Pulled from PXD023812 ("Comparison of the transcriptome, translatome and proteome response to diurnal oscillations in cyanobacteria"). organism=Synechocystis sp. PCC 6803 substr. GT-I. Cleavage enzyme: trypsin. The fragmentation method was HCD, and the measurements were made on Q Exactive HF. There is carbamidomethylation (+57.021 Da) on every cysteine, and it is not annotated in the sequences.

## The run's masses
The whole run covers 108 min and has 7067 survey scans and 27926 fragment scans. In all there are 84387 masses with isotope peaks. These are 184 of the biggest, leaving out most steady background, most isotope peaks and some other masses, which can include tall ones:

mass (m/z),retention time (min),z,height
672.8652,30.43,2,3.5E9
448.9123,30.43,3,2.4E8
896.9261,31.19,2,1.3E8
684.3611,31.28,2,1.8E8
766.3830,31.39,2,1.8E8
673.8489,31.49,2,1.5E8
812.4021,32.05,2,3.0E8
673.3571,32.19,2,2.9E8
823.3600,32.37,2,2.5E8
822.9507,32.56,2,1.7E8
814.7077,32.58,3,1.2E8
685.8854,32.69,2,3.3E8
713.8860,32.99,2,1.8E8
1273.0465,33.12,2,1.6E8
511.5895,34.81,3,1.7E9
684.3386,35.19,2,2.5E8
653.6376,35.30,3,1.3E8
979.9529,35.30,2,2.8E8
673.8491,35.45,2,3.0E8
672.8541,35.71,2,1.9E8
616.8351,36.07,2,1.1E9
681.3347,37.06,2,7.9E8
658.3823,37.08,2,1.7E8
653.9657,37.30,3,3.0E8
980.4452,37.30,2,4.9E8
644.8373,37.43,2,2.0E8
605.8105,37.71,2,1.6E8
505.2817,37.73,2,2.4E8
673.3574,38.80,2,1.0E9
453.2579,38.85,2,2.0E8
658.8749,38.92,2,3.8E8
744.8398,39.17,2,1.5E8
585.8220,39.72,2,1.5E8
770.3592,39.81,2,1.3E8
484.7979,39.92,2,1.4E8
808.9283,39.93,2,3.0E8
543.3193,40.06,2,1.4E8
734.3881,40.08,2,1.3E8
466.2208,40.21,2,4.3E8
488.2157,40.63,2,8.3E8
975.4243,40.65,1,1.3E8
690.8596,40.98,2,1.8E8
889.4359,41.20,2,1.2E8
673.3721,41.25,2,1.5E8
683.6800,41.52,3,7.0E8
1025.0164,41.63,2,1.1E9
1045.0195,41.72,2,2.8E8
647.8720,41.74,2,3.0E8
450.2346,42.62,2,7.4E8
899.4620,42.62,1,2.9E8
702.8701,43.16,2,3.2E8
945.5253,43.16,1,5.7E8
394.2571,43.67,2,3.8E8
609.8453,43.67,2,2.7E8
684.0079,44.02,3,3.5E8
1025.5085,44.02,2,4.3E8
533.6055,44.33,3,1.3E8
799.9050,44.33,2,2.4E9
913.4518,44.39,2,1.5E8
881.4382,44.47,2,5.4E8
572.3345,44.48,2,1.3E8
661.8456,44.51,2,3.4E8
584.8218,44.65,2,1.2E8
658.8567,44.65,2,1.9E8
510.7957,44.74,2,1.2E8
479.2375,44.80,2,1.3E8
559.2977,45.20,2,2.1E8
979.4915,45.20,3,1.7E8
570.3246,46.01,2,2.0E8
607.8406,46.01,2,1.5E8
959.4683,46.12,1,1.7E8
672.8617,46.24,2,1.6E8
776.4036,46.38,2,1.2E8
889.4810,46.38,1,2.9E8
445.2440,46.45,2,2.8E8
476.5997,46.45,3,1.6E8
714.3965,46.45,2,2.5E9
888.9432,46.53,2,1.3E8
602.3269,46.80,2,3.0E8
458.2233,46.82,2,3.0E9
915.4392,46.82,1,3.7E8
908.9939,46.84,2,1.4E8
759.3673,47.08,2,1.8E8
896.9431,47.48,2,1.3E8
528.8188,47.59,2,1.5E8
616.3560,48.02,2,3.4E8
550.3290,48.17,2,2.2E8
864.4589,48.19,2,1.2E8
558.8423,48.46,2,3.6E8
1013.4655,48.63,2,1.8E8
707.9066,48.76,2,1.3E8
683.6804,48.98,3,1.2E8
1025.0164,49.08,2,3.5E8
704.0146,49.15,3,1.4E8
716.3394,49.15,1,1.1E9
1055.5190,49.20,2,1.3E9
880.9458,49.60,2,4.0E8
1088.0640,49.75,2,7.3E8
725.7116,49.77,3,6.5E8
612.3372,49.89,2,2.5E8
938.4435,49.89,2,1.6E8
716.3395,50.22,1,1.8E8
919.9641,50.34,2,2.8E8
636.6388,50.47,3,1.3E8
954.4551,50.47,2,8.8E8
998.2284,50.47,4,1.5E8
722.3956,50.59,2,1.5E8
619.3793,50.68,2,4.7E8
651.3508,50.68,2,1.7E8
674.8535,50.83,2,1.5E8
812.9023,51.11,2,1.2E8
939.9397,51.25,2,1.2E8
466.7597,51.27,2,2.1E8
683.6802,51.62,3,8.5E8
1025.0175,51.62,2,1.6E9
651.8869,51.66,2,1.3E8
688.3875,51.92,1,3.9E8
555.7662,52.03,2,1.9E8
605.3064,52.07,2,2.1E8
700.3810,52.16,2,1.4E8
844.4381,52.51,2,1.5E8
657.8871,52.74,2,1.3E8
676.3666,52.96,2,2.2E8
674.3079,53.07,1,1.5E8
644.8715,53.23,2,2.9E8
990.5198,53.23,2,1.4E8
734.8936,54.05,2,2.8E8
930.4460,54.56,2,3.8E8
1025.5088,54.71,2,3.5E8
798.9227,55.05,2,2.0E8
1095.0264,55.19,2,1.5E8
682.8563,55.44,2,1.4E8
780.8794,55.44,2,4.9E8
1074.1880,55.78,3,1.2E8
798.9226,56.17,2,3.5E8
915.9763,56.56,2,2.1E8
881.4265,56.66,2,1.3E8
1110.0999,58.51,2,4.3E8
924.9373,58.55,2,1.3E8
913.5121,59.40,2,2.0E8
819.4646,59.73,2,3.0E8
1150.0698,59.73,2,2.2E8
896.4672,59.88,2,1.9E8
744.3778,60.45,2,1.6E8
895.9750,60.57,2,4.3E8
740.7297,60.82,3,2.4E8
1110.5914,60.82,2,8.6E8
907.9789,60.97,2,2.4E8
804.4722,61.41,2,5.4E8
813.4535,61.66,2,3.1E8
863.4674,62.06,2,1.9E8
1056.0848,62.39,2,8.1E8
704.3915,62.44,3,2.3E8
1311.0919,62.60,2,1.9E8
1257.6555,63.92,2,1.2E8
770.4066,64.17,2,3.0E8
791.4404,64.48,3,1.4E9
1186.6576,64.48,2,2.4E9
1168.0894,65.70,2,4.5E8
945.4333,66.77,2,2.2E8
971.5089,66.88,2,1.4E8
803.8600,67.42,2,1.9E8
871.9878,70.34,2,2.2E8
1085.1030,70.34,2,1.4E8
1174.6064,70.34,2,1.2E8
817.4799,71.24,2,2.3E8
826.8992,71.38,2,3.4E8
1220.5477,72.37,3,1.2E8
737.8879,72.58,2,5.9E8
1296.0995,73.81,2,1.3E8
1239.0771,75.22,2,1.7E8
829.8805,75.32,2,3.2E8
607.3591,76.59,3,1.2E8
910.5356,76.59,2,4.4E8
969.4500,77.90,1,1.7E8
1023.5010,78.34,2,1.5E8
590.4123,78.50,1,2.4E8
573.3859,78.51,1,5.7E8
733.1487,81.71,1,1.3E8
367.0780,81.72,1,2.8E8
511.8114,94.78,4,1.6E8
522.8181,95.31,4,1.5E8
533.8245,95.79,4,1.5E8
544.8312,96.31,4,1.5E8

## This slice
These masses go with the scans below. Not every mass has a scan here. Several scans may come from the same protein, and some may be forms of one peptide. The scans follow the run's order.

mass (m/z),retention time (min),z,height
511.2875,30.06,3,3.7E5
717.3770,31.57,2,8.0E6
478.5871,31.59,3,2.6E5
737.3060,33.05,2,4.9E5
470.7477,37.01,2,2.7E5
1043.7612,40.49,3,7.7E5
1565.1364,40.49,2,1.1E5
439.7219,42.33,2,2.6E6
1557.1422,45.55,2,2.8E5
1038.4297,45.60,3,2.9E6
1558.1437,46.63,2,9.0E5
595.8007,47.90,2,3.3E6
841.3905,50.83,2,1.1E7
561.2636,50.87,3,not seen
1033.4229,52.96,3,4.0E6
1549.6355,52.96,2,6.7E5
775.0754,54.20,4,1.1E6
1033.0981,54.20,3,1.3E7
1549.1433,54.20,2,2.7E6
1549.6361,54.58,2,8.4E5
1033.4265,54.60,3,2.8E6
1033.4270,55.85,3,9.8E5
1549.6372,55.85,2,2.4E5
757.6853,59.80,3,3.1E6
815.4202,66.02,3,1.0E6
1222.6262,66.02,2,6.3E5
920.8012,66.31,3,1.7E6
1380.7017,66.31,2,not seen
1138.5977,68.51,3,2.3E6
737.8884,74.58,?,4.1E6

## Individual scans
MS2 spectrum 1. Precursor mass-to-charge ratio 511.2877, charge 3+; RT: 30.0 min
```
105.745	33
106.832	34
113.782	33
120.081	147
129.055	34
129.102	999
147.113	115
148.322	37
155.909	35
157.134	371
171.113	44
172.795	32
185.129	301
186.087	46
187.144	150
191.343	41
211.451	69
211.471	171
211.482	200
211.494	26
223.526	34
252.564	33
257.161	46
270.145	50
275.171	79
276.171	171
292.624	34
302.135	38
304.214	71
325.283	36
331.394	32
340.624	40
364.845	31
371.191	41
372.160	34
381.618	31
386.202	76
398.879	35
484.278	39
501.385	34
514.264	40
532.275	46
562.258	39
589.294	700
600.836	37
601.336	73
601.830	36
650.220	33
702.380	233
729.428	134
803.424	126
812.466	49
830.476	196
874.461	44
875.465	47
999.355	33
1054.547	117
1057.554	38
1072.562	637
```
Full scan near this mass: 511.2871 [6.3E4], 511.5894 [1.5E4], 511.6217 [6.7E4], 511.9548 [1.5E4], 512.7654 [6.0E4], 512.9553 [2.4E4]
Peptide candidates:
- IAFKPTATIGQEQK | firm, 99%
Fragment annotation: 147.113 is y1; 275.171 is y2; 532.275 is y4; 589.294 is y5; 702.380 is y6; 803.424 is y7; 874.461 is y8; 1072.562 is y10; 600.836 is y11^2+; 185.129 is b2; 729.428 is b7; 830.476 is b8; 129.102 is y1-H2O; 257.161 is y2-H2O; 386.202 is y3-H2O; 514.264 is y4-H2O; 1054.547 is y10-H2O; 812.466 is b8-H2O; 157.134 is a2; 171.113 is internal IG; 186.087 is internal GQ; 270.145 is internal PTA; 276.171 is internal FK; 371.191 is internal PTAT; 484.278 is internal PTATI; 120.081 is Imm-F; 875.465 is y8 13C

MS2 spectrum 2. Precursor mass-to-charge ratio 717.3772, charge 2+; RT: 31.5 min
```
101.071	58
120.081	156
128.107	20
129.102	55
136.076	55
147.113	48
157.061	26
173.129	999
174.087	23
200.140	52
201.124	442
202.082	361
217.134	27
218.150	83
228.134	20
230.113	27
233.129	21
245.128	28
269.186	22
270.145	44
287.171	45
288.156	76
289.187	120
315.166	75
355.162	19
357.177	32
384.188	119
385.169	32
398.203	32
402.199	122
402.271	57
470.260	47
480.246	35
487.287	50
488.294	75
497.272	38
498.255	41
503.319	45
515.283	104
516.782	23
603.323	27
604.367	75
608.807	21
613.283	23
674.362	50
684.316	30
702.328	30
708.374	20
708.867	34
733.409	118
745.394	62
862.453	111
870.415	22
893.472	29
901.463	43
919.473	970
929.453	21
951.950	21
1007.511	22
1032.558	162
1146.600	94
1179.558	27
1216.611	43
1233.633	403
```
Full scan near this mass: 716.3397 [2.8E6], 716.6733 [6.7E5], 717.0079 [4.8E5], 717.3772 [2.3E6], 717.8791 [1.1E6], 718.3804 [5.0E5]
Peptide candidates:
- TVSNIGEETTLAAK | firm, 99%
Fragment annotation: 147.113 is y1; 218.150 is y2; 289.187 is y3; 402.271 is y4; 503.319 is y5; 604.367 is y6; 733.409 is y7; 862.453 is y8; 919.473 is y9; 1032.558 is y10; 516.782 is y10^2+; 1146.600 is y11; 1233.633 is y12; 201.124 is b2; 288.156 is b3; 402.199 is b4; 515.283 is b5; 1216.611 is b12; 129.102 is y1-H2O; 200.140 is y2-H2O; 901.463 is y9-H2O; 608.807 is y12-NH3^2+; 270.145 is b3-H2O; 384.188 is b4-H2O; 385.169 is b4-NH3; 497.272 is b5-H2O; 498.255 is b5-NH3; 684.316 is b7-NH3; 173.129 is a2; 487.287 is a5; 708.374 is prec-H2O^2+; 708.867 is prec-NH3^2+; 174.087 is internal SN-CO; 202.082 is internal SN; 228.134 is internal NI; 315.166 is internal SNI

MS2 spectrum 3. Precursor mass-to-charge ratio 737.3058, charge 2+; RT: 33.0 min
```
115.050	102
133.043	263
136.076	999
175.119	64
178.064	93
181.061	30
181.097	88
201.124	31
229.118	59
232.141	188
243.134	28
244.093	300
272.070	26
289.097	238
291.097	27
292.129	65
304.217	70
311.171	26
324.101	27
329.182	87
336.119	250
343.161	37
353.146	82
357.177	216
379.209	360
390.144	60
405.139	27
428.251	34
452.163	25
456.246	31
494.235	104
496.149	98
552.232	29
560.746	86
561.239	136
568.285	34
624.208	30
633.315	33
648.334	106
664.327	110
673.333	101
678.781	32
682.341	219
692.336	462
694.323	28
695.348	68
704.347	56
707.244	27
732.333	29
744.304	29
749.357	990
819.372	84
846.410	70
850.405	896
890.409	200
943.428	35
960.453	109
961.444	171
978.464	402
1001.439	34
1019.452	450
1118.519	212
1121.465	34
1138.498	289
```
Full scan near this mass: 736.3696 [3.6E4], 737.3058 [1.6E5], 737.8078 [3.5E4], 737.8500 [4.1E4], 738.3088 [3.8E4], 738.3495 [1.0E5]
Peptide candidates:
- N[Deamidated]GYCQTGPTDFGR | firm, 98%
Fragment annotation: 175.119 is y1; 232.141 is y2; 379.209 is y3; 494.235 is y4; 692.336 is y6; 749.357 is y7; 850.405 is y8; 978.464 is y9; 1138.498 is y10; 336.119 is b3; 496.149 is b4; 624.208 is b5; 732.333 is y7-NH3; 960.453 is y9-H2O; 961.444 is y9-NH3; 1121.465 is y10-NH3; 560.746 is y10-H2O^2+; 561.239 is y10-NH3^2+; 707.244 is b6-H2O; 289.097 is internal CQ; 324.101 is internal YC; 357.177 is internal TGPT; 390.144 is internal CQT; 452.163 is internal YCQ; 133.043 is Imm-C(cam); 136.076 is Imm-Y

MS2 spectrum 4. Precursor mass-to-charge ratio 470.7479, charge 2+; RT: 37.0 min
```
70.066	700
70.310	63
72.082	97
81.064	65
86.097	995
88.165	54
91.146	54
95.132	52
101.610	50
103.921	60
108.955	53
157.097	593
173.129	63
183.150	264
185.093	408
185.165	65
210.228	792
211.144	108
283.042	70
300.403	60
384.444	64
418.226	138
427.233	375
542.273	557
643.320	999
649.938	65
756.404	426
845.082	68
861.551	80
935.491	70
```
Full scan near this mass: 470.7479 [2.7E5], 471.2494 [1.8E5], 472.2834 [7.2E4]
Peptide candidates:
- SPLTGFYR | firm, 99%
Fragment annotation: 542.273 is y4; 643.320 is y5; 756.404 is y6; 427.233 is y7^2+; 185.093 is b2; 418.226 is y7-H2O^2+; 157.097 is a2; 183.150 is internal PL-CO; 211.144 is internal PL; 70.066 is Imm-P; 86.097 is Imm-L/I

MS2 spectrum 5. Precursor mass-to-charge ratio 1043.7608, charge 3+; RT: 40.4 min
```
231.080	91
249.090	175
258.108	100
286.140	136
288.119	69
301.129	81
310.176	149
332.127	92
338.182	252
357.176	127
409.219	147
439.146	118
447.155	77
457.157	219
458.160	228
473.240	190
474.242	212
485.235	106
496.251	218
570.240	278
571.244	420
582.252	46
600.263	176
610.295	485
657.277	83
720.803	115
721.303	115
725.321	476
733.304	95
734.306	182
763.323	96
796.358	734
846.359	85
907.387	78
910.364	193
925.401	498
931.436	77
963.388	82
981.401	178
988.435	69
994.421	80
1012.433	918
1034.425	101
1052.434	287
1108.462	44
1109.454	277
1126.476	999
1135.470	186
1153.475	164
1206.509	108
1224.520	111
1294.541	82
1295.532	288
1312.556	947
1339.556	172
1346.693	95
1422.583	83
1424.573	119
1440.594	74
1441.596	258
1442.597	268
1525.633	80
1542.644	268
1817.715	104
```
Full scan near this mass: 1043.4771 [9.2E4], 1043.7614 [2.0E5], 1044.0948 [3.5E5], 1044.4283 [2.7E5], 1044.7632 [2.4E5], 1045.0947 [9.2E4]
Peptide candidates:
- VGEAGADYM[Oxidation]AATADTM[Oxidation]TEWNSEADNSAYR | firm, 99%
Fragment annotation: 338.182 is y2; 409.219 is y3; 496.251 is y4; 610.295 is y5; 725.321 is y6; 796.358 is y7; 925.401 is y8; 1012.433 is y9; 1126.476 is y10; 1312.556 is y11; 1441.596 is y12; 721.303 is y12^2+; 1542.644 is y13; 1422.583 is y26^2+; 286.140 is b3; 357.176 is b4; 485.235 is b6; 600.263 is b7; 763.323 is b8; 910.364 is b9; 981.401 is b10; 1052.434 is b11; 1153.475 is b12; 1224.520 is b13; 1339.556 is b14; 1440.594 is b15; 1817.715 is b18; 907.387 is y8-H2O; 994.421 is y9-H2O; 1108.462 is y10-H2O; 1109.454 is y10-NH3; 1294.541 is y11-H2O; 1295.532 is y11-NH3; 1424.573 is y12-NH3; 582.252 is b7-H2O; 846.359 is b9-CH4SO; 963.388 is b10-H2O; 988.435 is b11-CH4SO; 1034.425 is b11-H2O; 1135.470 is b12-H2O; 1206.509 is b13-H2O; 231.080 is internal TM[Oxidation]-H2O; 249.090 is internal TM[Oxidation]; 258.108 is internal GEA; 288.119 is internal TAD; 301.129 is internal WN; 1442.597 is y12 13C

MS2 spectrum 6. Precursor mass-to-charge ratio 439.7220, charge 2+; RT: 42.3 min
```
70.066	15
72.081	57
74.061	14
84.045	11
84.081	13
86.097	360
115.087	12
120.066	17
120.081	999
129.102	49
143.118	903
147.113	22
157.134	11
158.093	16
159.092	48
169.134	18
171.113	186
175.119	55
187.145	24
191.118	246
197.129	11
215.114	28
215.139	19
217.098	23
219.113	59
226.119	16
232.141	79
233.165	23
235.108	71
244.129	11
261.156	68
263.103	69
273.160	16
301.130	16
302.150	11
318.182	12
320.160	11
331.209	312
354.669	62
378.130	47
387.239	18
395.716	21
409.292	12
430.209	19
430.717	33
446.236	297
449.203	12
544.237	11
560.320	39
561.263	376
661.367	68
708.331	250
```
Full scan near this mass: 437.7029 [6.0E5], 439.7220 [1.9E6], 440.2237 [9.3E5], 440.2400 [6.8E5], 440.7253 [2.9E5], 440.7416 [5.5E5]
Peptide candidates:
- GLFDDVGR | firm, 99%
Fragment annotation: 175.119 is y1; 232.141 is y2; 331.209 is y3; 446.236 is y4; 561.263 is y5; 708.331 is y6; 354.669 is y6^2+; 171.113 is b2; 318.182 is b3; 158.093 is y1-NH3; 215.114 is y2-NH3; 544.237 is y5-NH3; 143.118 is a2; 430.717 is prec-H2O^2+; 235.108 is internal FD-CO; 263.103 is internal FD; 378.130 is internal FDD; 72.081 is Imm-V; 86.097 is Imm-L/I; 120.081 is Imm-F

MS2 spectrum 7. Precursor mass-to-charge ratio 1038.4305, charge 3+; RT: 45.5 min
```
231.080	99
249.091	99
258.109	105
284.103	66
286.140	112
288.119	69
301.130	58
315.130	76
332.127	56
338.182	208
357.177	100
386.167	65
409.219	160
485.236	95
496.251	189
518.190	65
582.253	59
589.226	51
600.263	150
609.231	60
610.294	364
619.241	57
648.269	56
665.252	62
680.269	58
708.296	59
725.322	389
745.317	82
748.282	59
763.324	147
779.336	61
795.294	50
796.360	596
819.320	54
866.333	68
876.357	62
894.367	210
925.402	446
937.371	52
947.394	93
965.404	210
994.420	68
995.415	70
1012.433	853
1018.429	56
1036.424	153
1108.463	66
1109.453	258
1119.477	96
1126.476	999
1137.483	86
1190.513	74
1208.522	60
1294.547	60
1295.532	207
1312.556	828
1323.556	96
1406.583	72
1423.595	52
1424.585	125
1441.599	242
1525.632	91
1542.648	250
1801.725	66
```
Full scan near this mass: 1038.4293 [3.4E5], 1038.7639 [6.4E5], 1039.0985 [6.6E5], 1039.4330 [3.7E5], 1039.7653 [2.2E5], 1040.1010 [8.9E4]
Compared with scan 5, the neutral mass is about 15.99 Da lighter. The peaks in common include that scan's y6, y7, y8, y9, y10, y11, y12 and y13. Shifted by that mass: scan 5's b9 to 894.367, b10 to 965.404, b12 to 1137.483, b13 to 1208.522, b14 to 1323.556.
Peptide candidates:
- VGEAGADYMAATADTM[Oxidation]TEWNSEADNSAYR | firm, 99%
Fragment annotation: 338.182 is y2; 409.219 is y3; 496.251 is y4; 610.294 is y5; 725.322 is y6; 796.360 is y7; 925.402 is y8; 1012.433 is y9; 1126.476 is y10; 1312.556 is y11; 1441.599 is y12; 1542.648 is y13; 286.140 is b3; 357.177 is b4; 485.236 is b6; 600.263 is b7; 763.324 is b8; 894.367 is b9; 965.404 is b10; 1137.483 is b12; 1208.522 is b13; 1323.556 is b14; 1801.725 is b18; 708.296 is y6-NH3; 779.336 is y7-NH3; 994.420 is y9-H2O; 995.415 is y9-NH3; 1108.463 is y10-H2O; 1109.453 is y10-NH3; 1294.547 is y11-H2O; 1295.532 is y11-NH3; 648.269 is y11-NH3^2+; 1423.595 is y12-H2O; 1525.632 is y13-NH3; 582.253 is b7-H2O; 745.317 is b8-H2O; 876.357 is b9-H2O; 947.394 is b10-H2O; 1018.429 is b11-H2O; 1119.477 is b12-H2O; 1190.513 is b13-H2O; 1406.583 is b15-H2O; 231.080 is internal TM[Oxidation]-H2O; 249.091 is internal TM[Oxidation]; 258.109 is internal GEA; 288.119 is internal TAD; 301.130 is internal WN; 315.130 is internal GEAG

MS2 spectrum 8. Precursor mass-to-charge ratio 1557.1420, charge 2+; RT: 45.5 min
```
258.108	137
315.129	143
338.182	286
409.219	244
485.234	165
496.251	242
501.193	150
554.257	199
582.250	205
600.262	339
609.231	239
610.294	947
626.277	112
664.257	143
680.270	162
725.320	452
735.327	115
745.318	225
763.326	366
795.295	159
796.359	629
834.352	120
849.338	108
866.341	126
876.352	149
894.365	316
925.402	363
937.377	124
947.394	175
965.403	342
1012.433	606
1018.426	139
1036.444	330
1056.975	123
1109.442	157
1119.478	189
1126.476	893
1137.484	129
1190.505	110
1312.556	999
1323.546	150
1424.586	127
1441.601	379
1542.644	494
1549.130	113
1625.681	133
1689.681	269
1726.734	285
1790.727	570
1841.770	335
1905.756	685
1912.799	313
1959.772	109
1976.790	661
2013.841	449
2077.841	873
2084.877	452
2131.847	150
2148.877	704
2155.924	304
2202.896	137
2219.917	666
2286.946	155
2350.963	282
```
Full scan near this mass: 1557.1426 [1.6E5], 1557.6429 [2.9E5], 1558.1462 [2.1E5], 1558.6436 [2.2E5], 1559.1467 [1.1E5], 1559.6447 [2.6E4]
Same neutral mass as scan 7, at another charge and at about the same time. Recurring here: scan 7's y6, y7, y8, y9, y10, y11, y12 and y13.
Peptide candidates:
- VGEAGADYMAATADTM[Oxidation]TEWNSEADNSAYR | good, 90%
- GVEAGADYMAATADTM[Oxidation]TEWNSEADNSAYR | speculative, 5%
The peaks leave doubt about the order of one residue pair.
Fragment annotation for the leading candidate: 338.182 is y2; 409.219 is y3; 496.251 is y4; 610.294 is y5; 725.320 is y6; 796.359 is y7; 925.402 is y8; 1012.433 is y9; 1126.476 is y10; 1312.556 is y11; 1441.601 is y12; 1542.644 is y13; 1689.681 is y14; 1790.727 is y15; 1905.756 is y16; 1976.790 is y17; 2077.841 is y18; 2148.877 is y19; 2219.917 is y20; 2350.963 is y21; 485.234 is b6; 600.262 is b7; 763.326 is b8; 894.365 is b9; 965.403 is b10; 1036.444 is b11; 1137.484 is b12; 1323.546 is b14; 1109.442 is y10-NH3; 1625.681 is y14-CH4SO; 1726.734 is y15-CH4SO; 1912.799 is y17-CH4SO; 1959.772 is y17-NH3; 2013.841 is y18-CH4SO; 2084.877 is y19-CH4SO; 2131.847 is y19-NH3; 2155.924 is y20-CH4SO; 2202.896 is y20-NH3; 2286.946 is y21-CH4SO; 582.250 is b7-H2O; 745.318 is b8-H2O; 876.352 is b9-H2O; 947.394 is b10-H2O; 1018.426 is b11-H2O; 1119.478 is b12-H2O; 1190.505 is b13-H2O; 735.327 is a8; 258.108 is internal GEA; 315.129 is internal GEAG

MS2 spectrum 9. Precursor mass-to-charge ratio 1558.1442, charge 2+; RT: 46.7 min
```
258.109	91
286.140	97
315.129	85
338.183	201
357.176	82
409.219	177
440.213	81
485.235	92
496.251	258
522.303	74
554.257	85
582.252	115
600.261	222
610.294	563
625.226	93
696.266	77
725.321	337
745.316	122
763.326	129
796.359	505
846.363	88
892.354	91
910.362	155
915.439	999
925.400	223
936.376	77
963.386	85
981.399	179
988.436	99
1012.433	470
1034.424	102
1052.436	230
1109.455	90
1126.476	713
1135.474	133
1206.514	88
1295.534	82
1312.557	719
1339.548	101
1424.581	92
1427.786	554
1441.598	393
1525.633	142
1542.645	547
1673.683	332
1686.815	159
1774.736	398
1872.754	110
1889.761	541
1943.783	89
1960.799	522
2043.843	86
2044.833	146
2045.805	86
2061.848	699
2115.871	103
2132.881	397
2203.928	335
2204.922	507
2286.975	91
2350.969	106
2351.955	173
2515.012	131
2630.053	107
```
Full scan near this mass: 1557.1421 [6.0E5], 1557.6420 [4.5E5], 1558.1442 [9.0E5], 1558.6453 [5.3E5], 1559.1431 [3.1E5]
Peptide candidates:
- VGEAGADYM[Oxidation]AATADTMTEWNSEADNSAYR as its M+2 isotope | good, 95%
Fragment annotation: 338.183 is y2; 409.219 is y3; 496.251 is y4; 610.294 is y5; 725.321 is y6; 796.359 is y7; 925.400 is y8; 1012.433 is y9; 1126.476 is y10; 1312.557 is y11; 1441.598 is y12; 1542.645 is y13; 1673.683 is y14; 1774.736 is y15; 1889.761 is y16; 1960.799 is y17; 2061.848 is y18; 2132.881 is y19; 2203.928 is y20; 2350.969 is y21; 286.140 is b3; 357.176 is b4; 485.235 is b6; 600.261 is b7; 763.326 is b8; 910.362 is b9; 981.399 is b10; 1052.436 is b11; 1339.548 is b14; 1109.455 is y10-NH3; 1295.534 is y11-NH3; 1424.581 is y12-NH3; 936.376 is y16-H2O^2+; 1943.783 is y17-NH3; 2043.843 is y18-H2O; 2044.833 is y18-NH3; 2115.871 is y19-NH3; 582.252 is b7-H2O; 745.316 is b8-H2O; 846.363 is b9-CH4SO; 892.354 is b9-H2O; 963.386 is b10-H2O; 988.436 is b11-CH4SO; 1034.424 is b11-H2O; 1135.474 is b12-H2O; 1206.514 is b13-H2O; 258.109 is internal GEA; 315.129 is internal GEAG; 2204.922 is y20 13C; 2351.955 is y21 13C

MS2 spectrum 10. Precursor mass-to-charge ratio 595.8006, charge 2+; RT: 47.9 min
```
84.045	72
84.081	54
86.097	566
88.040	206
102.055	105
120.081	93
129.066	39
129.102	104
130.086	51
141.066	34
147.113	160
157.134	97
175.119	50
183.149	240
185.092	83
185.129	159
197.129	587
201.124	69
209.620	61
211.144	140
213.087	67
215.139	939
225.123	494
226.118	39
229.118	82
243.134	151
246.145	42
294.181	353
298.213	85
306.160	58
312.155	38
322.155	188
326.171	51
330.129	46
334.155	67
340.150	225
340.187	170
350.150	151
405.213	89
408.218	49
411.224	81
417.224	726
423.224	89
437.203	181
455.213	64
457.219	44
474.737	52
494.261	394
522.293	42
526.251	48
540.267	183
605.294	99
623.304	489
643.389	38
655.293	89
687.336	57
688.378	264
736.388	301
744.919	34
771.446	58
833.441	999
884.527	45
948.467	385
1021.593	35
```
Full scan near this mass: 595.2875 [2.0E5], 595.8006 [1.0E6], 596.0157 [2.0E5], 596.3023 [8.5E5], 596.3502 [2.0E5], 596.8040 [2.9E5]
Peptide candidates:
- ELDPLEAEFK | firm, 99%
Fragment annotation: 147.113 is y1; 294.181 is y2; 423.224 is y3; 494.261 is y4; 623.304 is y5; 312.155 is y5^2+; 736.388 is y6; 833.441 is y7; 417.224 is y7^2+; 948.467 is y8; 474.737 is y8^2+; 243.134 is b2; 455.213 is b4; 129.102 is y1-H2O; 130.086 is y1-NH3; 405.213 is y3-H2O; 605.294 is y5-H2O; 408.218 is y7-H2O^2+; 225.123 is b2-H2O; 340.150 is b3-H2O; 437.203 is b4-H2O; 102.055 is a1; 215.139 is a2; 183.149 is internal PL-CO; 185.092 is internal DP-CO; 201.124 is internal LD-CO; 211.144 is internal PL; 213.087 is internal DP; 229.118 is internal LD; 326.171 is internal LDP; 330.129 is internal EAE; 340.187 is internal PLE; 411.224 is internal PLEA; 540.267 is internal PLEAE; 687.336 is internal PLEAEF; 84.045 is Imm-E-H2O; 84.081 is Imm-K-NH3; 86.097 is Imm-L/I; 88.040 is Imm-D; 120.081 is Imm-F

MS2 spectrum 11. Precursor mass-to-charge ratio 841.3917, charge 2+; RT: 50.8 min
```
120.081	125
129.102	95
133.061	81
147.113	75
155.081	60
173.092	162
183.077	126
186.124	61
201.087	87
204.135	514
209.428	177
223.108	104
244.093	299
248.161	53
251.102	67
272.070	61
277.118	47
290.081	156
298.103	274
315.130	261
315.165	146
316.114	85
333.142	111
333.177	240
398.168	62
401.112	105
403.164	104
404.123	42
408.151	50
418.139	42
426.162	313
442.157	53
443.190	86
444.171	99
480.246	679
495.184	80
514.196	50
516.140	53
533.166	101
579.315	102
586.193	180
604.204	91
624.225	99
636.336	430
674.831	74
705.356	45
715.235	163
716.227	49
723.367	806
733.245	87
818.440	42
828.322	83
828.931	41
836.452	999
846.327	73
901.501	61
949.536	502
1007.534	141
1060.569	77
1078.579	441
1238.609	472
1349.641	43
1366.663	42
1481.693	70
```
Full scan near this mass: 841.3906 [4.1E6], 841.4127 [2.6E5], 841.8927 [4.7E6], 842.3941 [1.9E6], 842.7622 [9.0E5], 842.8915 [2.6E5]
Peptide candidates:
- EADQCEILSGVFEGK | firm, 99%
Fragment annotation: 147.113 is y1; 204.135 is y2; 333.177 is y3; 480.246 is y4; 579.315 is y5; 636.336 is y6; 723.367 is y7; 836.452 is y8; 949.536 is y9; 1078.579 is y10; 1238.609 is y11; 1366.663 is y12; 1481.693 is y13; 201.087 is b2; 316.114 is b3; 444.171 is b4; 604.204 is b5; 733.245 is b6; 846.327 is b7; 129.102 is y1-H2O; 186.124 is y2-H2O; 315.165 is y3-H2O; 705.356 is y7-H2O; 818.440 is y8-H2O; 1060.569 is y10-H2O; 1349.641 is y12-NH3; 674.831 is y12-H2O^2+; 183.077 is b2-H2O; 298.103 is b3-H2O; 426.162 is b4-H2O; 586.193 is b5-H2O; 715.235 is b6-H2O; 828.322 is b7-H2O; 173.092 is a2; 244.093 is internal DQ; 272.070 is internal CE-H2O; 277.118 is internal FE; 290.081 is internal CE; 315.130 is internal ADQ; 403.164 is internal CEI; 404.123 is internal DQC; 418.139 is internal QCE; 533.166 is internal DQCE; 120.081 is Imm-F

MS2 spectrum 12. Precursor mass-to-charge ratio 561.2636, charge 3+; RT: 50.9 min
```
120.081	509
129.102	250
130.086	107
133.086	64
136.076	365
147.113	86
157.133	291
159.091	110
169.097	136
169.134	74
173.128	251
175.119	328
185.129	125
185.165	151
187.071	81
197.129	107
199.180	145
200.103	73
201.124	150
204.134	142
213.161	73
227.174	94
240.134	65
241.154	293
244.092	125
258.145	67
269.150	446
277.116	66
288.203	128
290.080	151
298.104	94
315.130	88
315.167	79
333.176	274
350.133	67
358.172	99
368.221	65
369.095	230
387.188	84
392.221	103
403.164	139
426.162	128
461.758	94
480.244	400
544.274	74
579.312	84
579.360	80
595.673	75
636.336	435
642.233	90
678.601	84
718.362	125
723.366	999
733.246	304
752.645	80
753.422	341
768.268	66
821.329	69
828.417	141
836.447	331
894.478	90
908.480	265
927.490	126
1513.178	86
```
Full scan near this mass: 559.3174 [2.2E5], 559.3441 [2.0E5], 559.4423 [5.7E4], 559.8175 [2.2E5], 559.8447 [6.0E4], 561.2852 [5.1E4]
Same neutral mass as scan 11, in a different charge state and at about the same time. Shared peaks include scan 11's y1, y2, y3, y4, y5, y6, y7 and y8.
Peptide candidates:
- EADQCEILSGVFEGK | firm, 99%
Fragment annotation: 147.113 is y1; 204.134 is y2; 333.176 is y3; 480.244 is y4; 579.312 is y5; 636.336 is y6; 723.366 is y7; 836.447 is y8; 733.246 is b6; 129.102 is y1-H2O; 130.086 is y1-NH3; 315.167 is y3-H2O; 298.104 is b3-H2O; 426.162 is b4-H2O; 240.134 is internal LSG-H2O; 258.145 is internal LSG; 315.130 is internal ADQ; 403.164 is internal CEI; 120.081 is Imm-F

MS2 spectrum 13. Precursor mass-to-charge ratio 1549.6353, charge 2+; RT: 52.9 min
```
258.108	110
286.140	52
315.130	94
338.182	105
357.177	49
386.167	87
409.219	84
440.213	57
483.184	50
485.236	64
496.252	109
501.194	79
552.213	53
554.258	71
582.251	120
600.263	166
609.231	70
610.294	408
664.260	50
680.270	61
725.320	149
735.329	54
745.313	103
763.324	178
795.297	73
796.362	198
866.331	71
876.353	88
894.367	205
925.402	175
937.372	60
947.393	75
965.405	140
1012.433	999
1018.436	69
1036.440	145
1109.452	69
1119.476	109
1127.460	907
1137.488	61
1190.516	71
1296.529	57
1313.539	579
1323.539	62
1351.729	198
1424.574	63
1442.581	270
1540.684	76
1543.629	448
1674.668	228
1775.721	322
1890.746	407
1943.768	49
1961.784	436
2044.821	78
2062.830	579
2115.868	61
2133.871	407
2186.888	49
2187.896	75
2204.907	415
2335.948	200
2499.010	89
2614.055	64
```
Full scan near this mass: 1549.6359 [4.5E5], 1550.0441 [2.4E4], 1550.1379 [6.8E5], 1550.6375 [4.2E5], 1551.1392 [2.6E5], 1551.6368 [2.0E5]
Compared with scan 8, the neutral mass is about 15.01 Da lighter. Shared peaks include that scan's y2, y3, y4, y5, y6, y7, y8 and y9. Moved by the same mass: that scan's y14 to 1674.668, y15 to 1775.721, y16 to 1890.746, y17 to 1961.784, y18 to 2062.830.
Peptide candidates:
- VGEAGADYMAATADTMTEWN[Deamidated]SEADNSAYR | firm, 98%
Fragment annotation: 338.182 is y2; 409.219 is y3; 496.252 is y4; 610.294 is y5; 725.320 is y6; 796.362 is y7; 925.402 is y8; 1012.433 is y9; 1127.460 is y10; 1313.539 is y11; 1442.581 is y12; 1543.629 is y13; 1674.668 is y14; 1775.721 is y15; 1890.746 is y16; 1961.784 is y17; 2062.830 is y18; 2133.871 is y19; 2204.907 is y20; 2335.948 is y21; 2499.010 is y22; 2614.055 is y23; 286.140 is b3; 357.177 is b4; 485.236 is b6; 600.263 is b7; 763.324 is b8; 894.367 is b9; 965.405 is b10; 1036.440 is b11; 1137.488 is b12; 1109.452 is y10-H2O; 937.372 is y16-NH3^2+; 1943.768 is y17-H2O; 2044.821 is y18-H2O; 2115.868 is y19-H2O; 2186.888 is y20-H2O; 2187.896 is y20-NH3; 582.251 is b7-H2O; 745.313 is b8-H2O; 876.353 is b9-H2O; 947.393 is b10-H2O; 1018.436 is b11-H2O; 1119.476 is b12-H2O; 1190.516 is b13-H2O; 735.329 is a8; 258.108 is internal GEA; 315.130 is internal GEAG

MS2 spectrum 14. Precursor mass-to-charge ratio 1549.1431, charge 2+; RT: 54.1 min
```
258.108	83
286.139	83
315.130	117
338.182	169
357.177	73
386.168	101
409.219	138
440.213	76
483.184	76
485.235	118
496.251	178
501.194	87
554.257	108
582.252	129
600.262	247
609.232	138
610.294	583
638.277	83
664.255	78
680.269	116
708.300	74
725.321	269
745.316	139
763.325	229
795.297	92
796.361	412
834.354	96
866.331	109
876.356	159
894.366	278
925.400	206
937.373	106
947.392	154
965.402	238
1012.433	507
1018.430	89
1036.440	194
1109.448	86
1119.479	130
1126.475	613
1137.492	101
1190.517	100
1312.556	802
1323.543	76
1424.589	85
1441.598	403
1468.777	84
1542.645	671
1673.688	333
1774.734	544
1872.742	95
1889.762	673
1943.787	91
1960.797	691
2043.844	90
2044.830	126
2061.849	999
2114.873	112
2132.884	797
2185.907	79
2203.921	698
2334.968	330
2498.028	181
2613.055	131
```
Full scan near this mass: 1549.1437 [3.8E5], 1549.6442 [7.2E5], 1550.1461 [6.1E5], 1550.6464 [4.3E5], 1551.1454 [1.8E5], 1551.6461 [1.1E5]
Against scan 13, the neutral mass is about 0.98 Da lighter. Shared peaks include scan 13's y2, y3, y4, y5, y6, y7, y8 and y9. Shifted by that mass: scan 13's y10 to 1126.475, y11 to 1312.556, y12 to 1441.598, y13 to 1542.645, y14 to 1673.688.
Peptide candidates:
- VGEAGADYMAATADTMTEWNSEADNSAYR | good, 95%
Fragment annotation: 338.182 is y2; 409.219 is y3; 496.251 is y4; 610.294 is y5; 725.321 is y6; 796.361 is y7; 925.400 is y8; 1012.433 is y9; 1126.475 is y10; 1312.556 is y11; 1441.598 is y12; 1542.645 is y13; 1673.688 is y14; 1774.734 is y15; 1889.762 is y16; 1960.797 is y17; 2061.849 is y18; 2132.884 is y19; 2203.921 is y20; 2334.968 is y21; 2498.028 is y22; 2613.055 is y23; 286.139 is b3; 357.177 is b4; 485.235 is b6; 600.262 is b7; 763.325 is b8; 894.366 is b9; 965.402 is b10; 1036.440 is b11; 1137.492 is b12; 1323.543 is b14; 1424.589 is b15; 708.300 is y6-NH3; 1109.448 is y10-NH3; 1872.742 is y16-NH3; 1943.787 is y17-NH3; 2043.844 is y18-H2O; 2044.830 is y18-NH3; 2114.873 is y19-H2O; 2185.907 is y20-H2O; 582.252 is b7-H2O; 745.316 is b8-H2O; 876.356 is b9-H2O; 947.392 is b10-H2O; 1018.430 is b11-H2O; 1119.479 is b12-H2O; 1190.517 is b13-H2O; 258.108 is internal GEA; 315.130 is internal GEAG

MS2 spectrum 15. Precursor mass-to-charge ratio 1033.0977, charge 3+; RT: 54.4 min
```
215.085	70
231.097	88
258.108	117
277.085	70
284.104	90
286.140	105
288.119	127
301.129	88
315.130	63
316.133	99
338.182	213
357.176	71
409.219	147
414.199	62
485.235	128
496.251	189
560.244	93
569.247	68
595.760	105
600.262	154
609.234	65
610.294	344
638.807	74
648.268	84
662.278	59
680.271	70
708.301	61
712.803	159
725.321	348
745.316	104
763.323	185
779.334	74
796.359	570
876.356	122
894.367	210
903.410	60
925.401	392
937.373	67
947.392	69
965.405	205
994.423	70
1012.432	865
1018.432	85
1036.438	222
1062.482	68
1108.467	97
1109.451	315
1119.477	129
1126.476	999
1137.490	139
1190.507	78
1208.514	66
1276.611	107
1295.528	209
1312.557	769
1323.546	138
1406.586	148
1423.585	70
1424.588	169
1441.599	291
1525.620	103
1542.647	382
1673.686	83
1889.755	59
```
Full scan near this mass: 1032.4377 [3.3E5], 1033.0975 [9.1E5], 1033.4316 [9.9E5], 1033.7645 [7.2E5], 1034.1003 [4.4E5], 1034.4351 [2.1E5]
Same neutral mass as scan 14, in a different charge state and at about the same time. Recurring here: scan 14's y8, y9, y10, y11, y12, y13, y14 and y16.
Peptide candidates:
- VGEAGADYMAATADTMTEWNSEADNSAYR | firm, 99%
Fragment annotation: 338.182 is y2; 409.219 is y3; 496.251 is y4; 610.294 is y5; 725.321 is y6; 796.359 is y7; 925.401 is y8; 1012.432 is y9; 1126.476 is y10; 1312.557 is y11; 1441.599 is y12; 1542.647 is y13; 1673.686 is y14; 1889.755 is y16; 1406.586 is y26^2+; 286.140 is b3; 357.176 is b4; 414.199 is b5; 485.235 is b6; 600.262 is b7; 763.323 is b8; 894.367 is b9; 965.405 is b10; 1036.438 is b11; 1137.490 is b12; 1208.514 is b13; 1323.546 is b14; 1424.588 is b15; 708.301 is y6-NH3; 779.334 is y7-NH3; 994.423 is y9-H2O; 1108.467 is y10-H2O; 1109.451 is y10-NH3; 1295.528 is y11-NH3; 648.268 is y11-NH3^2+; 1423.585 is y12-H2O; 1525.620 is y13-NH3; 745.316 is b8-H2O; 876.356 is b9-H2O; 947.392 is b10-H2O; 1018.432 is b11-H2O; 1119.477 is b12-H2O; 1190.507 is b13-H2O; 231.097 is internal TE; 258.108 is internal GEA; 288.119 is internal TAD; 301.129 is internal WN; 315.130 is internal GEAG

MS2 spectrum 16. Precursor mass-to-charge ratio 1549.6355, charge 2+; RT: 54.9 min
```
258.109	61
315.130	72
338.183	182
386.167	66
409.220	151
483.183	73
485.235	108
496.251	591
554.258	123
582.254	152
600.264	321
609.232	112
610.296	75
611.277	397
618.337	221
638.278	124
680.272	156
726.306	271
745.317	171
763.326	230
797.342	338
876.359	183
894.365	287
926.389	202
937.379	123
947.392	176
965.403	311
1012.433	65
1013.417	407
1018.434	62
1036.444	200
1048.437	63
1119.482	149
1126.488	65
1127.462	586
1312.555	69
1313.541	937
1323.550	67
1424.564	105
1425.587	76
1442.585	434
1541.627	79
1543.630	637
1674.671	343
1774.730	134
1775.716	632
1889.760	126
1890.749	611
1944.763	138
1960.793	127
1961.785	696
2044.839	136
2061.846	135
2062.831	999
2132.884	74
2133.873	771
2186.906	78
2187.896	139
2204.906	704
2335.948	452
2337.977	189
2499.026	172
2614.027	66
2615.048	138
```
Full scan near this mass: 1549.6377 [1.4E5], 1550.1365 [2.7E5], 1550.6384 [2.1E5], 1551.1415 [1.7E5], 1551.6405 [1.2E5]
Same precursor as scan 13, but 2 min later. A modification may sit on another residue here, which would move the fragments between the two sites. Shared peaks include scan 13's y16, y17, y18, y19, y20, y21, y22 and y23.
Peptide candidates:
- VGEAGADYMAATADTMTEWNSEADN[Deamidated]SAYR | firm, 98%
Fragment annotation: 338.183 is y2; 409.220 is y3; 496.251 is y4; 611.277 is y5; 726.306 is y6; 797.342 is y7; 926.389 is y8; 1013.417 is y9; 1127.462 is y10; 1313.541 is y11; 1442.585 is y12; 1543.630 is y13; 1674.671 is y14; 1775.716 is y15; 1890.749 is y16; 1961.785 is y17; 2062.831 is y18; 2133.873 is y19; 2204.906 is y20; 2335.948 is y21; 2499.026 is y22; 2614.027 is y23; 485.235 is b6; 600.264 is b7; 763.326 is b8; 894.365 is b9; 965.403 is b10; 1036.444 is b11; 1323.550 is b14; 1424.564 is y12-H2O; 1944.763 is y17-NH3; 2044.839 is y18-H2O; 2186.906 is y20-H2O; 2187.896 is y20-NH3; 582.254 is b7-H2O; 745.317 is b8-H2O; 876.359 is b9-H2O; 947.392 is b10-H2O; 1018.434 is b11-H2O; 1119.482 is b12-H2O; 258.109 is internal GEA; 315.130 is internal GEAG; 2615.048 is y23 13C

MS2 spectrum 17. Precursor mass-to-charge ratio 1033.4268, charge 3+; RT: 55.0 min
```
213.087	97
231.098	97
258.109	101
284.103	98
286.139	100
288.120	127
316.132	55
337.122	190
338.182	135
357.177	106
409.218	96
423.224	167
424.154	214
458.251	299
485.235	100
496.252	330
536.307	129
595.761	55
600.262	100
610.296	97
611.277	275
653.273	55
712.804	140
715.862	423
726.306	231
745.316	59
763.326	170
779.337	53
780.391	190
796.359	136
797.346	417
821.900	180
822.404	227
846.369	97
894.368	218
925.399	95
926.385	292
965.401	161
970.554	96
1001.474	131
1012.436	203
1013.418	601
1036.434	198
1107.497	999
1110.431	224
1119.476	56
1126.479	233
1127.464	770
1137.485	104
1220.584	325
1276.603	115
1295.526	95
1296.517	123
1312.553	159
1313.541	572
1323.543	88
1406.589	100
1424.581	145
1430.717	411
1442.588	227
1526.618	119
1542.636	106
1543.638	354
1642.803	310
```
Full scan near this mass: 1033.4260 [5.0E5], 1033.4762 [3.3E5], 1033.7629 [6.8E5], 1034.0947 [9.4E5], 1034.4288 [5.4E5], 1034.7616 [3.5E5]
The same neutral mass as scan 16, in a different charge state and at about the same time. Recurring here: that scan's y6, y7, y8, y9, y10, y11, y12 and y13.
Peptide candidates:
- VGEAGADYMAATADTMTEWNSEADN[Deamidated]SAYR | firm, 98%
Fragment annotation: 338.182 is y2; 409.218 is y3; 496.252 is y4; 611.277 is y5; 726.306 is y6; 797.346 is y7; 926.385 is y8; 1013.418 is y9; 1127.464 is y10; 1313.541 is y11; 1442.588 is y12; 1543.638 is y13; 286.139 is b3; 357.177 is b4; 485.235 is b6; 600.262 is b7; 763.326 is b8; 894.368 is b9; 965.401 is b10; 1036.434 is b11; 1137.485 is b12; 1323.543 is b14; 779.337 is y7-H2O; 1110.431 is y10-NH3; 1295.526 is y11-H2O; 1296.517 is y11-NH3; 1526.618 is y13-NH3; 745.316 is b8-H2O; 1119.476 is b12-H2O; 1406.589 is b15-H2O; 213.087 is internal TE-H2O; 231.098 is internal TE; 258.109 is internal GEA; 288.120 is internal TAD; 316.132 is internal EW

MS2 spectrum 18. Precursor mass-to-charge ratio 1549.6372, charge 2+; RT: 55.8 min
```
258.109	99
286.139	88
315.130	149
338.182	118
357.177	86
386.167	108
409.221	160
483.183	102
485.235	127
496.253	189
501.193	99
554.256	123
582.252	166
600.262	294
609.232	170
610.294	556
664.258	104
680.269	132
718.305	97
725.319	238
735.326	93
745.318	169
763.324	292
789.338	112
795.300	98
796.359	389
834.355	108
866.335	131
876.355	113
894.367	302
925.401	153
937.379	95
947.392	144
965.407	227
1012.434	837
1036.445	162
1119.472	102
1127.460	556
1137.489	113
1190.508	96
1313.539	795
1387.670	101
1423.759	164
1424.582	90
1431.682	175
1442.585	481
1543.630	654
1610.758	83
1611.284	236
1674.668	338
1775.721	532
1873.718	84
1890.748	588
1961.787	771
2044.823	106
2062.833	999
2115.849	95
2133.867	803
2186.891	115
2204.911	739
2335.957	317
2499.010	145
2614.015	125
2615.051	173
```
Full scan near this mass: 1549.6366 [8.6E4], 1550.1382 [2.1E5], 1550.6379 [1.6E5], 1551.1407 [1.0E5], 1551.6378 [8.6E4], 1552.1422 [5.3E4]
The same neutral mass as scan 17, in a different charge state. A modification may sit on another residue here, which would move the fragments between the two sites. The peaks in common include scan 17's b12, y2, y3, y4, y10, y11, y12 and y13.
Peptide candidates:
- VGEAGADYMAATADTMTEWN[Deamidated]SEADNSAYR | firm, 98%
Fragment annotation: 338.182 is y2; 409.221 is y3; 496.253 is y4; 610.294 is y5; 725.319 is y6; 796.359 is y7; 925.401 is y8; 1012.434 is y9; 1127.460 is y10; 1313.539 is y11; 1442.585 is y12; 1543.630 is y13; 1674.668 is y14; 1775.721 is y15; 1890.748 is y16; 1961.787 is y17; 2062.833 is y18; 2133.867 is y19; 2204.911 is y20; 2335.957 is y21; 2499.010 is y22; 2614.015 is y23; 286.139 is b3; 357.177 is b4; 485.235 is b6; 600.262 is b7; 763.324 is b8; 894.367 is b9; 965.407 is b10; 1036.445 is b11; 1137.489 is b12; 1873.718 is y16-NH3; 2044.823 is y18-H2O; 2115.849 is y19-H2O; 2186.891 is y20-H2O; 582.252 is b7-H2O; 745.318 is b8-H2O; 876.355 is b9-H2O; 947.392 is b10-H2O; 1119.472 is b12-H2O; 1190.508 is b13-H2O; 735.326 is a8; 258.109 is internal GEA; 315.130 is internal GEAG

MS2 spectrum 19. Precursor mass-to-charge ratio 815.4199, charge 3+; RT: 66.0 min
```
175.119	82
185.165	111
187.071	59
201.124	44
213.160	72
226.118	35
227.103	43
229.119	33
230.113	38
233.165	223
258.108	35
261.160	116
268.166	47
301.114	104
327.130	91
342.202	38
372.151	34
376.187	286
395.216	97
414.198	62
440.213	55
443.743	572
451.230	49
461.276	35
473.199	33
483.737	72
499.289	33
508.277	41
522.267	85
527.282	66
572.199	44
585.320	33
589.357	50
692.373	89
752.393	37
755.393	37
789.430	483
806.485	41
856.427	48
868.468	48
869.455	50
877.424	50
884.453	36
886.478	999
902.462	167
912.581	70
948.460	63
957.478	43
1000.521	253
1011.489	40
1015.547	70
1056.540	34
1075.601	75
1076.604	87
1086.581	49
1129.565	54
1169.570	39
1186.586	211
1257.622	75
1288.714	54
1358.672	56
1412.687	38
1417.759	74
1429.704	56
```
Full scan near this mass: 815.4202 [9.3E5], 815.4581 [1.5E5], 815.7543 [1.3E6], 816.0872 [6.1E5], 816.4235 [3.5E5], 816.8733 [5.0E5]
Peptide candidates:
- FLDLN[Deamidated]GQLLATAGENPPGLAFER | good, 90%
Fragment annotation: 175.119 is y1; 451.230 is y3; 226.118 is y3^2+; 522.267 is y4; 692.373 is y6; 789.430 is y7; 395.216 is y7^2+; 886.478 is y8; 443.743 is y8^2+; 1000.521 is y9; 1129.565 is y10; 1186.586 is y11; 1257.622 is y12; 1358.672 is y13; 1429.704 is y14; 261.160 is b2; 376.187 is b3; 902.462 is b8; 1015.547 is b9; 1086.581 is b10; 868.468 is y8-H2O; 869.455 is y8-NH3; 1412.687 is y14-NH3; 884.453 is b8-H2O; 233.165 is a2; 187.071 is internal GE; 201.124 is internal LD-CO; 229.119 is internal LD; 230.113 is internal TAG; 258.108 is internal AGE; 268.166 is internal PGL; 301.114 is internal N[Deamidated]GQ; 342.202 is internal LDL; 372.151 is internal AGEN; 414.198 is internal LN[Deamidated]GQ

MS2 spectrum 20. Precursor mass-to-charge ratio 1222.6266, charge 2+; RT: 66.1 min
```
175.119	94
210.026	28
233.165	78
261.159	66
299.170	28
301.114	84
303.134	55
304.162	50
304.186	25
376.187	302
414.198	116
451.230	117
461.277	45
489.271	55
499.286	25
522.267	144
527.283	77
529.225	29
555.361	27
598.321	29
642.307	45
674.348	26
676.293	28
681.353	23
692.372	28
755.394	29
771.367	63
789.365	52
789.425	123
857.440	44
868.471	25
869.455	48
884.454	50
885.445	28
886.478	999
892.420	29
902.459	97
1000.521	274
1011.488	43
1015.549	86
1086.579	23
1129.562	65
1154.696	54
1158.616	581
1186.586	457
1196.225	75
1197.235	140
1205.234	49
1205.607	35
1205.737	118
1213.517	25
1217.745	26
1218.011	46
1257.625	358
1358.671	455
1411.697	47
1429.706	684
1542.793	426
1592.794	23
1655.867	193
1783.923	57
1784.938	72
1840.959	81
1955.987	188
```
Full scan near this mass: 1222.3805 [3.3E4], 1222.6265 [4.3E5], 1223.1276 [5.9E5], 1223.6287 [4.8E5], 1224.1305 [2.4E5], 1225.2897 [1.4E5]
Same neutral mass as scan 19, in a different charge state and at about the same time. Shared peaks include that scan's y7, y8, y9, y10, y11, y12, y13 and y14.
Peptide candidates:
- FLDLN[Deamidated]GQLLATAGENPPGLAFER | firm, 99%
Fragment annotation: 175.119 is y1; 304.162 is y2; 451.230 is y3; 522.267 is y4; 692.372 is y6; 789.425 is y7; 886.478 is y8; 1000.521 is y9; 1129.562 is y10; 1186.586 is y11; 1257.625 is y12; 1358.671 is y13; 1429.706 is y14; 1542.793 is y15; 1655.867 is y16; 1783.923 is y17; 1840.959 is y18; 1955.987 is y19; 261.159 is b2; 376.187 is b3; 489.271 is b4; 902.459 is b8; 1015.549 is b9; 1086.579 is b10; 868.471 is y8-H2O; 869.455 is y8-NH3; 1411.697 is y14-H2O; 771.367 is b7-H2O; 884.454 is b8-H2O; 233.165 is a2; 461.277 is a4; 299.170 is internal GQL; 301.114 is internal N[Deamidated]GQ; 414.198 is internal LN[Deamidated]GQ; 1784.938 is y17 13C

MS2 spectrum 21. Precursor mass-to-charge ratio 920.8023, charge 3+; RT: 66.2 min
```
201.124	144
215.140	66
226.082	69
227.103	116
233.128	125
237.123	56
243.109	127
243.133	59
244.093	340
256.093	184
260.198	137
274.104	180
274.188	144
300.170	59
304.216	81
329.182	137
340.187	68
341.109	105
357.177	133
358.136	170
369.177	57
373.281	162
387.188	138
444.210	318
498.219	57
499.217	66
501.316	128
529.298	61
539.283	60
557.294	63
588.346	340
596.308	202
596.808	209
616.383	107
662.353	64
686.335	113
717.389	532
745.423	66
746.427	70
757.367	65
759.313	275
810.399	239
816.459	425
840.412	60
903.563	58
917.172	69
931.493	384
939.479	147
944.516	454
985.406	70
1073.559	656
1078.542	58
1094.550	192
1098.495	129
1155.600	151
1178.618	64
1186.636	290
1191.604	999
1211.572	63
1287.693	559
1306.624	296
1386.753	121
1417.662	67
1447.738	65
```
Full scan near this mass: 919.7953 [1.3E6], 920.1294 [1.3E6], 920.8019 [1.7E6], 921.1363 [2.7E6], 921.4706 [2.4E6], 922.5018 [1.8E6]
Peptide candidates:
- SIQDIEATVDSNTVTLEQVESNIVR | firm, 99%
Fragment annotation: 274.188 is y2; 501.316 is y4; 588.346 is y5; 717.389 is y6; 816.459 is y7; 944.516 is y8; 1073.559 is y9; 1186.636 is y10; 1287.693 is y11; 1386.753 is y12; 201.124 is b2; 329.182 is b3; 444.210 is b4; 557.294 is b5; 686.335 is b6; 757.367 is b7; 539.283 is b5-H2O; 840.412 is b8-H2O; 939.479 is b9-H2O; 529.298 is a5; 215.140 is internal TL; 243.133 is internal IE; 244.093 is internal QD; 357.177 is internal IQD; 387.188 is internal ATVD

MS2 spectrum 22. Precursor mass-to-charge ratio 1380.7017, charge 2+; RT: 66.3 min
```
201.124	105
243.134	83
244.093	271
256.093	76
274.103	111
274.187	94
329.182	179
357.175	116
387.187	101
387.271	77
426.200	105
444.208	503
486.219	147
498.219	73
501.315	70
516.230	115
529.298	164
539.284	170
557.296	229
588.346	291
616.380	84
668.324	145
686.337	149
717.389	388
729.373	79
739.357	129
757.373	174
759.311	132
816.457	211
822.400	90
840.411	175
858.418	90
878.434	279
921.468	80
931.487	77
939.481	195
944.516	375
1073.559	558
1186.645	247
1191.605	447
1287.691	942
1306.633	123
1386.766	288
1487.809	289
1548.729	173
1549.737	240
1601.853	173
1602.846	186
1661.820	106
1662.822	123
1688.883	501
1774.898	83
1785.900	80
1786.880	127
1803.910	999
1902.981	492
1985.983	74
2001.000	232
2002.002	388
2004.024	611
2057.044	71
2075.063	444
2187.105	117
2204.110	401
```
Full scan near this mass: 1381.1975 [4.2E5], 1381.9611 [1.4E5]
Same neutral mass as scan 21, at another charge and at about the same time. The peaks in common include scan 21's y5, y6, y7, y8, y9, y10, y11 and y12.
Peptide candidates:
- SIQDIEATVDSNTVTLEQVESNIVR | firm, 99%
Fragment annotation: 274.187 is y2; 387.271 is y3; 501.315 is y4; 588.346 is y5; 717.389 is y6; 816.457 is y7; 944.516 is y8; 1073.559 is y9; 1186.645 is y10; 1287.691 is y11; 1386.766 is y12; 1487.809 is y13; 1601.853 is y14; 1688.883 is y15; 1803.910 is y16; 1902.981 is y17; 2004.024 is y18; 2075.063 is y19; 2204.110 is y20; 201.124 is b2; 329.182 is b3; 444.208 is b4; 557.296 is b5; 686.337 is b6; 757.373 is b7; 858.418 is b8; 1785.900 is y16-H2O; 1786.880 is y16-NH3; 2057.044 is y19-H2O; 426.200 is b4-H2O; 539.284 is b5-H2O; 668.324 is b6-H2O; 739.357 is b7-H2O; 840.411 is b8-H2O; 939.481 is b9-H2O; 529.298 is a5; 729.373 is a7; 243.134 is internal IE; 244.093 is internal QD; 357.175 is internal IQD; 387.187 is internal ATVD; 486.219 is internal QDIE; 1602.846 is y14 13C

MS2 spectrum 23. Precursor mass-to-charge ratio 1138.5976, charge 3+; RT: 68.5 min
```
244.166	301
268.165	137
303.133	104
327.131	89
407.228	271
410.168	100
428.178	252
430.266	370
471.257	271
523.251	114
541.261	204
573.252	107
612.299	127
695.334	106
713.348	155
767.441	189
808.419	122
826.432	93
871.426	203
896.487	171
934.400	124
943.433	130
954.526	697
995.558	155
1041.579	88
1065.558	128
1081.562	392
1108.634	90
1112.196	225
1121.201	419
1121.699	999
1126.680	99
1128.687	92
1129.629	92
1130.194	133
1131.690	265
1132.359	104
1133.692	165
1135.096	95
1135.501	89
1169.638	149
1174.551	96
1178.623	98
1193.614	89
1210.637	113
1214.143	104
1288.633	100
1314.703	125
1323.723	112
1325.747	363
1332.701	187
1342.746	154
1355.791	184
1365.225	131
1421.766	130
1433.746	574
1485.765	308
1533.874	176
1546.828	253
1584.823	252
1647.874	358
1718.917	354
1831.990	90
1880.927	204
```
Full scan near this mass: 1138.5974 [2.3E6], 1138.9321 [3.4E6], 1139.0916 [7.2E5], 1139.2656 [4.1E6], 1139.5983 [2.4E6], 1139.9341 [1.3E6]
Peptide candidates:
- SLDQELTSLAGTLHDGLEPLLQQPGQLEPSVK | good, 90%
Fragment annotation: 430.266 is y4; 954.526 is y9; 1210.637 is y11; 1323.723 is y12; 1533.874 is y14; 767.441 is y14^2+; 1178.623 is y22^2+; 1214.143 is y23^2+; 1485.765 is y28^2+; 573.252 is b5; 1880.927 is b18; 1584.823 is b30^2+; 1065.558 is y10-NH3; 1193.614 is y11-NH3; 1169.638 is y22-H2O^2+

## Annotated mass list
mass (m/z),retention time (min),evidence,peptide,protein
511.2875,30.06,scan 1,IAFKPTATIGQEQK,aroC
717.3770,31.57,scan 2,TVSNIGEETTLAAK,aroC
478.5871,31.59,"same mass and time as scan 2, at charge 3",TVSNIGEETTLAAK,aroC
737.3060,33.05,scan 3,N[Deamidated]GYCQTGPTDFGR,Slr1628 protein (P74345)
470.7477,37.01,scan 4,SPLTGFYR,Slr1628 protein (P74345)
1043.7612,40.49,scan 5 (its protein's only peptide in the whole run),VGEAGADYM[Oxidation]AATADTM[Oxidation]TEWNSEADNSAYR,Ssl2245 protein (P73489) (rests on one peptide)
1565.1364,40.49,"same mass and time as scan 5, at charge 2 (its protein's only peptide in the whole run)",VGEAGADYM[Oxidation]AATADTM[Oxidation]TEWNSEADNSAYR,Ssl2245 protein (P73489) (rests on one peptide)
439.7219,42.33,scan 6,GLFDDVGR,Sll0162 protein (Q55564)
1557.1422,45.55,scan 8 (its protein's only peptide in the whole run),VGEAGADYMAATADTM[Oxidation]TEWNSEADNSAYR,Ssl2245 protein (P73489) (rests on one peptide)
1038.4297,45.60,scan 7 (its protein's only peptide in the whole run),VGEAGADYMAATADTM[Oxidation]TEWNSEADNSAYR,Ssl2245 protein (P73489) (rests on one peptide)
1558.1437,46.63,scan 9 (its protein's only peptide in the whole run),VGEAGADYM[Oxidation]AATADTMTEWNSEADNSAYR as its M+2 isotope,Ssl2245 protein (P73489) (rests on one peptide)
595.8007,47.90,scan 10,ELDPLEAEFK,Sll0162 protein (Q55564)
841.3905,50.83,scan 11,EADQCEILSGVFEGK,aroC
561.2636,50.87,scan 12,EADQCEILSGVFEGK,aroC
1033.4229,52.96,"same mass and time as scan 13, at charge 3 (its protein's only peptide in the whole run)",VGEAGADYMAATADTMTEWN[Deamidated]SEADNSAYR,Ssl2245 protein (P73489) (rests on one peptide)
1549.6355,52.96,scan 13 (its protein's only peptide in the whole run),VGEAGADYMAATADTMTEWN[Deamidated]SEADNSAYR,Ssl2245 protein (P73489) (rests on one peptide)
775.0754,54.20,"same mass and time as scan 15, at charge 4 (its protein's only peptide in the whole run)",VGEAGADYMAATADTMTEWNSEADNSAYR,Ssl2245 protein (P73489) (rests on one peptide)
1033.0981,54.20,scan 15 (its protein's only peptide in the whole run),VGEAGADYMAATADTMTEWNSEADNSAYR,Ssl2245 protein (P73489) (rests on one peptide)
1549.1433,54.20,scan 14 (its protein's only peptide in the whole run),VGEAGADYMAATADTMTEWNSEADNSAYR,Ssl2245 protein (P73489) (rests on one peptide)
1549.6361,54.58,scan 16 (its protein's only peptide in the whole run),VGEAGADYMAATADTMTEWNSEADN[Deamidated]SAYR,Ssl2245 protein (P73489) (rests on one peptide)
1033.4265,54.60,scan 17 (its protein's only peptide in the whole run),VGEAGADYMAATADTMTEWNSEADN[Deamidated]SAYR,Ssl2245 protein (P73489) (rests on one peptide)
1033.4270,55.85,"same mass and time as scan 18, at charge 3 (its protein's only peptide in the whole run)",VGEAGADYMAATADTMTEWN[Deamidated]SEADNSAYR,Ssl2245 protein (P73489) (rests on one peptide)
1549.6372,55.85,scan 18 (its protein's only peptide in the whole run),VGEAGADYMAATADTMTEWN[Deamidated]SEADNSAYR,Ssl2245 protein (P73489) (rests on one peptide)
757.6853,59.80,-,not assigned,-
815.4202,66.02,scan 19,FLDLN[Deamidated]GQLLATAGENPPGLAFER,histidine kinase (Q55941)
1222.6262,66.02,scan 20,FLDLN[Deamidated]GQLLATAGENPPGLAFER,histidine kinase (Q55941)
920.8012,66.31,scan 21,SIQDIEATVDSNTVTLEQVESNIVR,aroC
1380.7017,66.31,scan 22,SIQDIEATVDSNTVTLEQVESNIVR,aroC
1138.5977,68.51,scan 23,SLDQELTSLAGTLHDGLEPLLQQPGQLEPSVK,histidine kinase (Q55941)
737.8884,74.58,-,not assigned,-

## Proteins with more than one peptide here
- Scans 1, 2, 11, 12, 21 and 22: 4 peptides of Chorismate synthase (aroC, P23353). These scans cover residues 60-74, 158-182 and 298-325 of its 362 residues.
- Scans 3 and 4: 2 peptides of Slr1628 protein (slr1628, P74345). These scans cover residues 23-43 of its 134 residues.
- Scans 6 and 10: 2 peptides of Sll0162 protein (sll0162, Q55564). These scans cover residues 2-9 and 168-177 of its 194 residues.
- Scans 19, 20 and 23: 2 peptides of histidine kinase (sll0790, Q55941). These scans cover residues 44-75 and 110-132 of its 458 residues.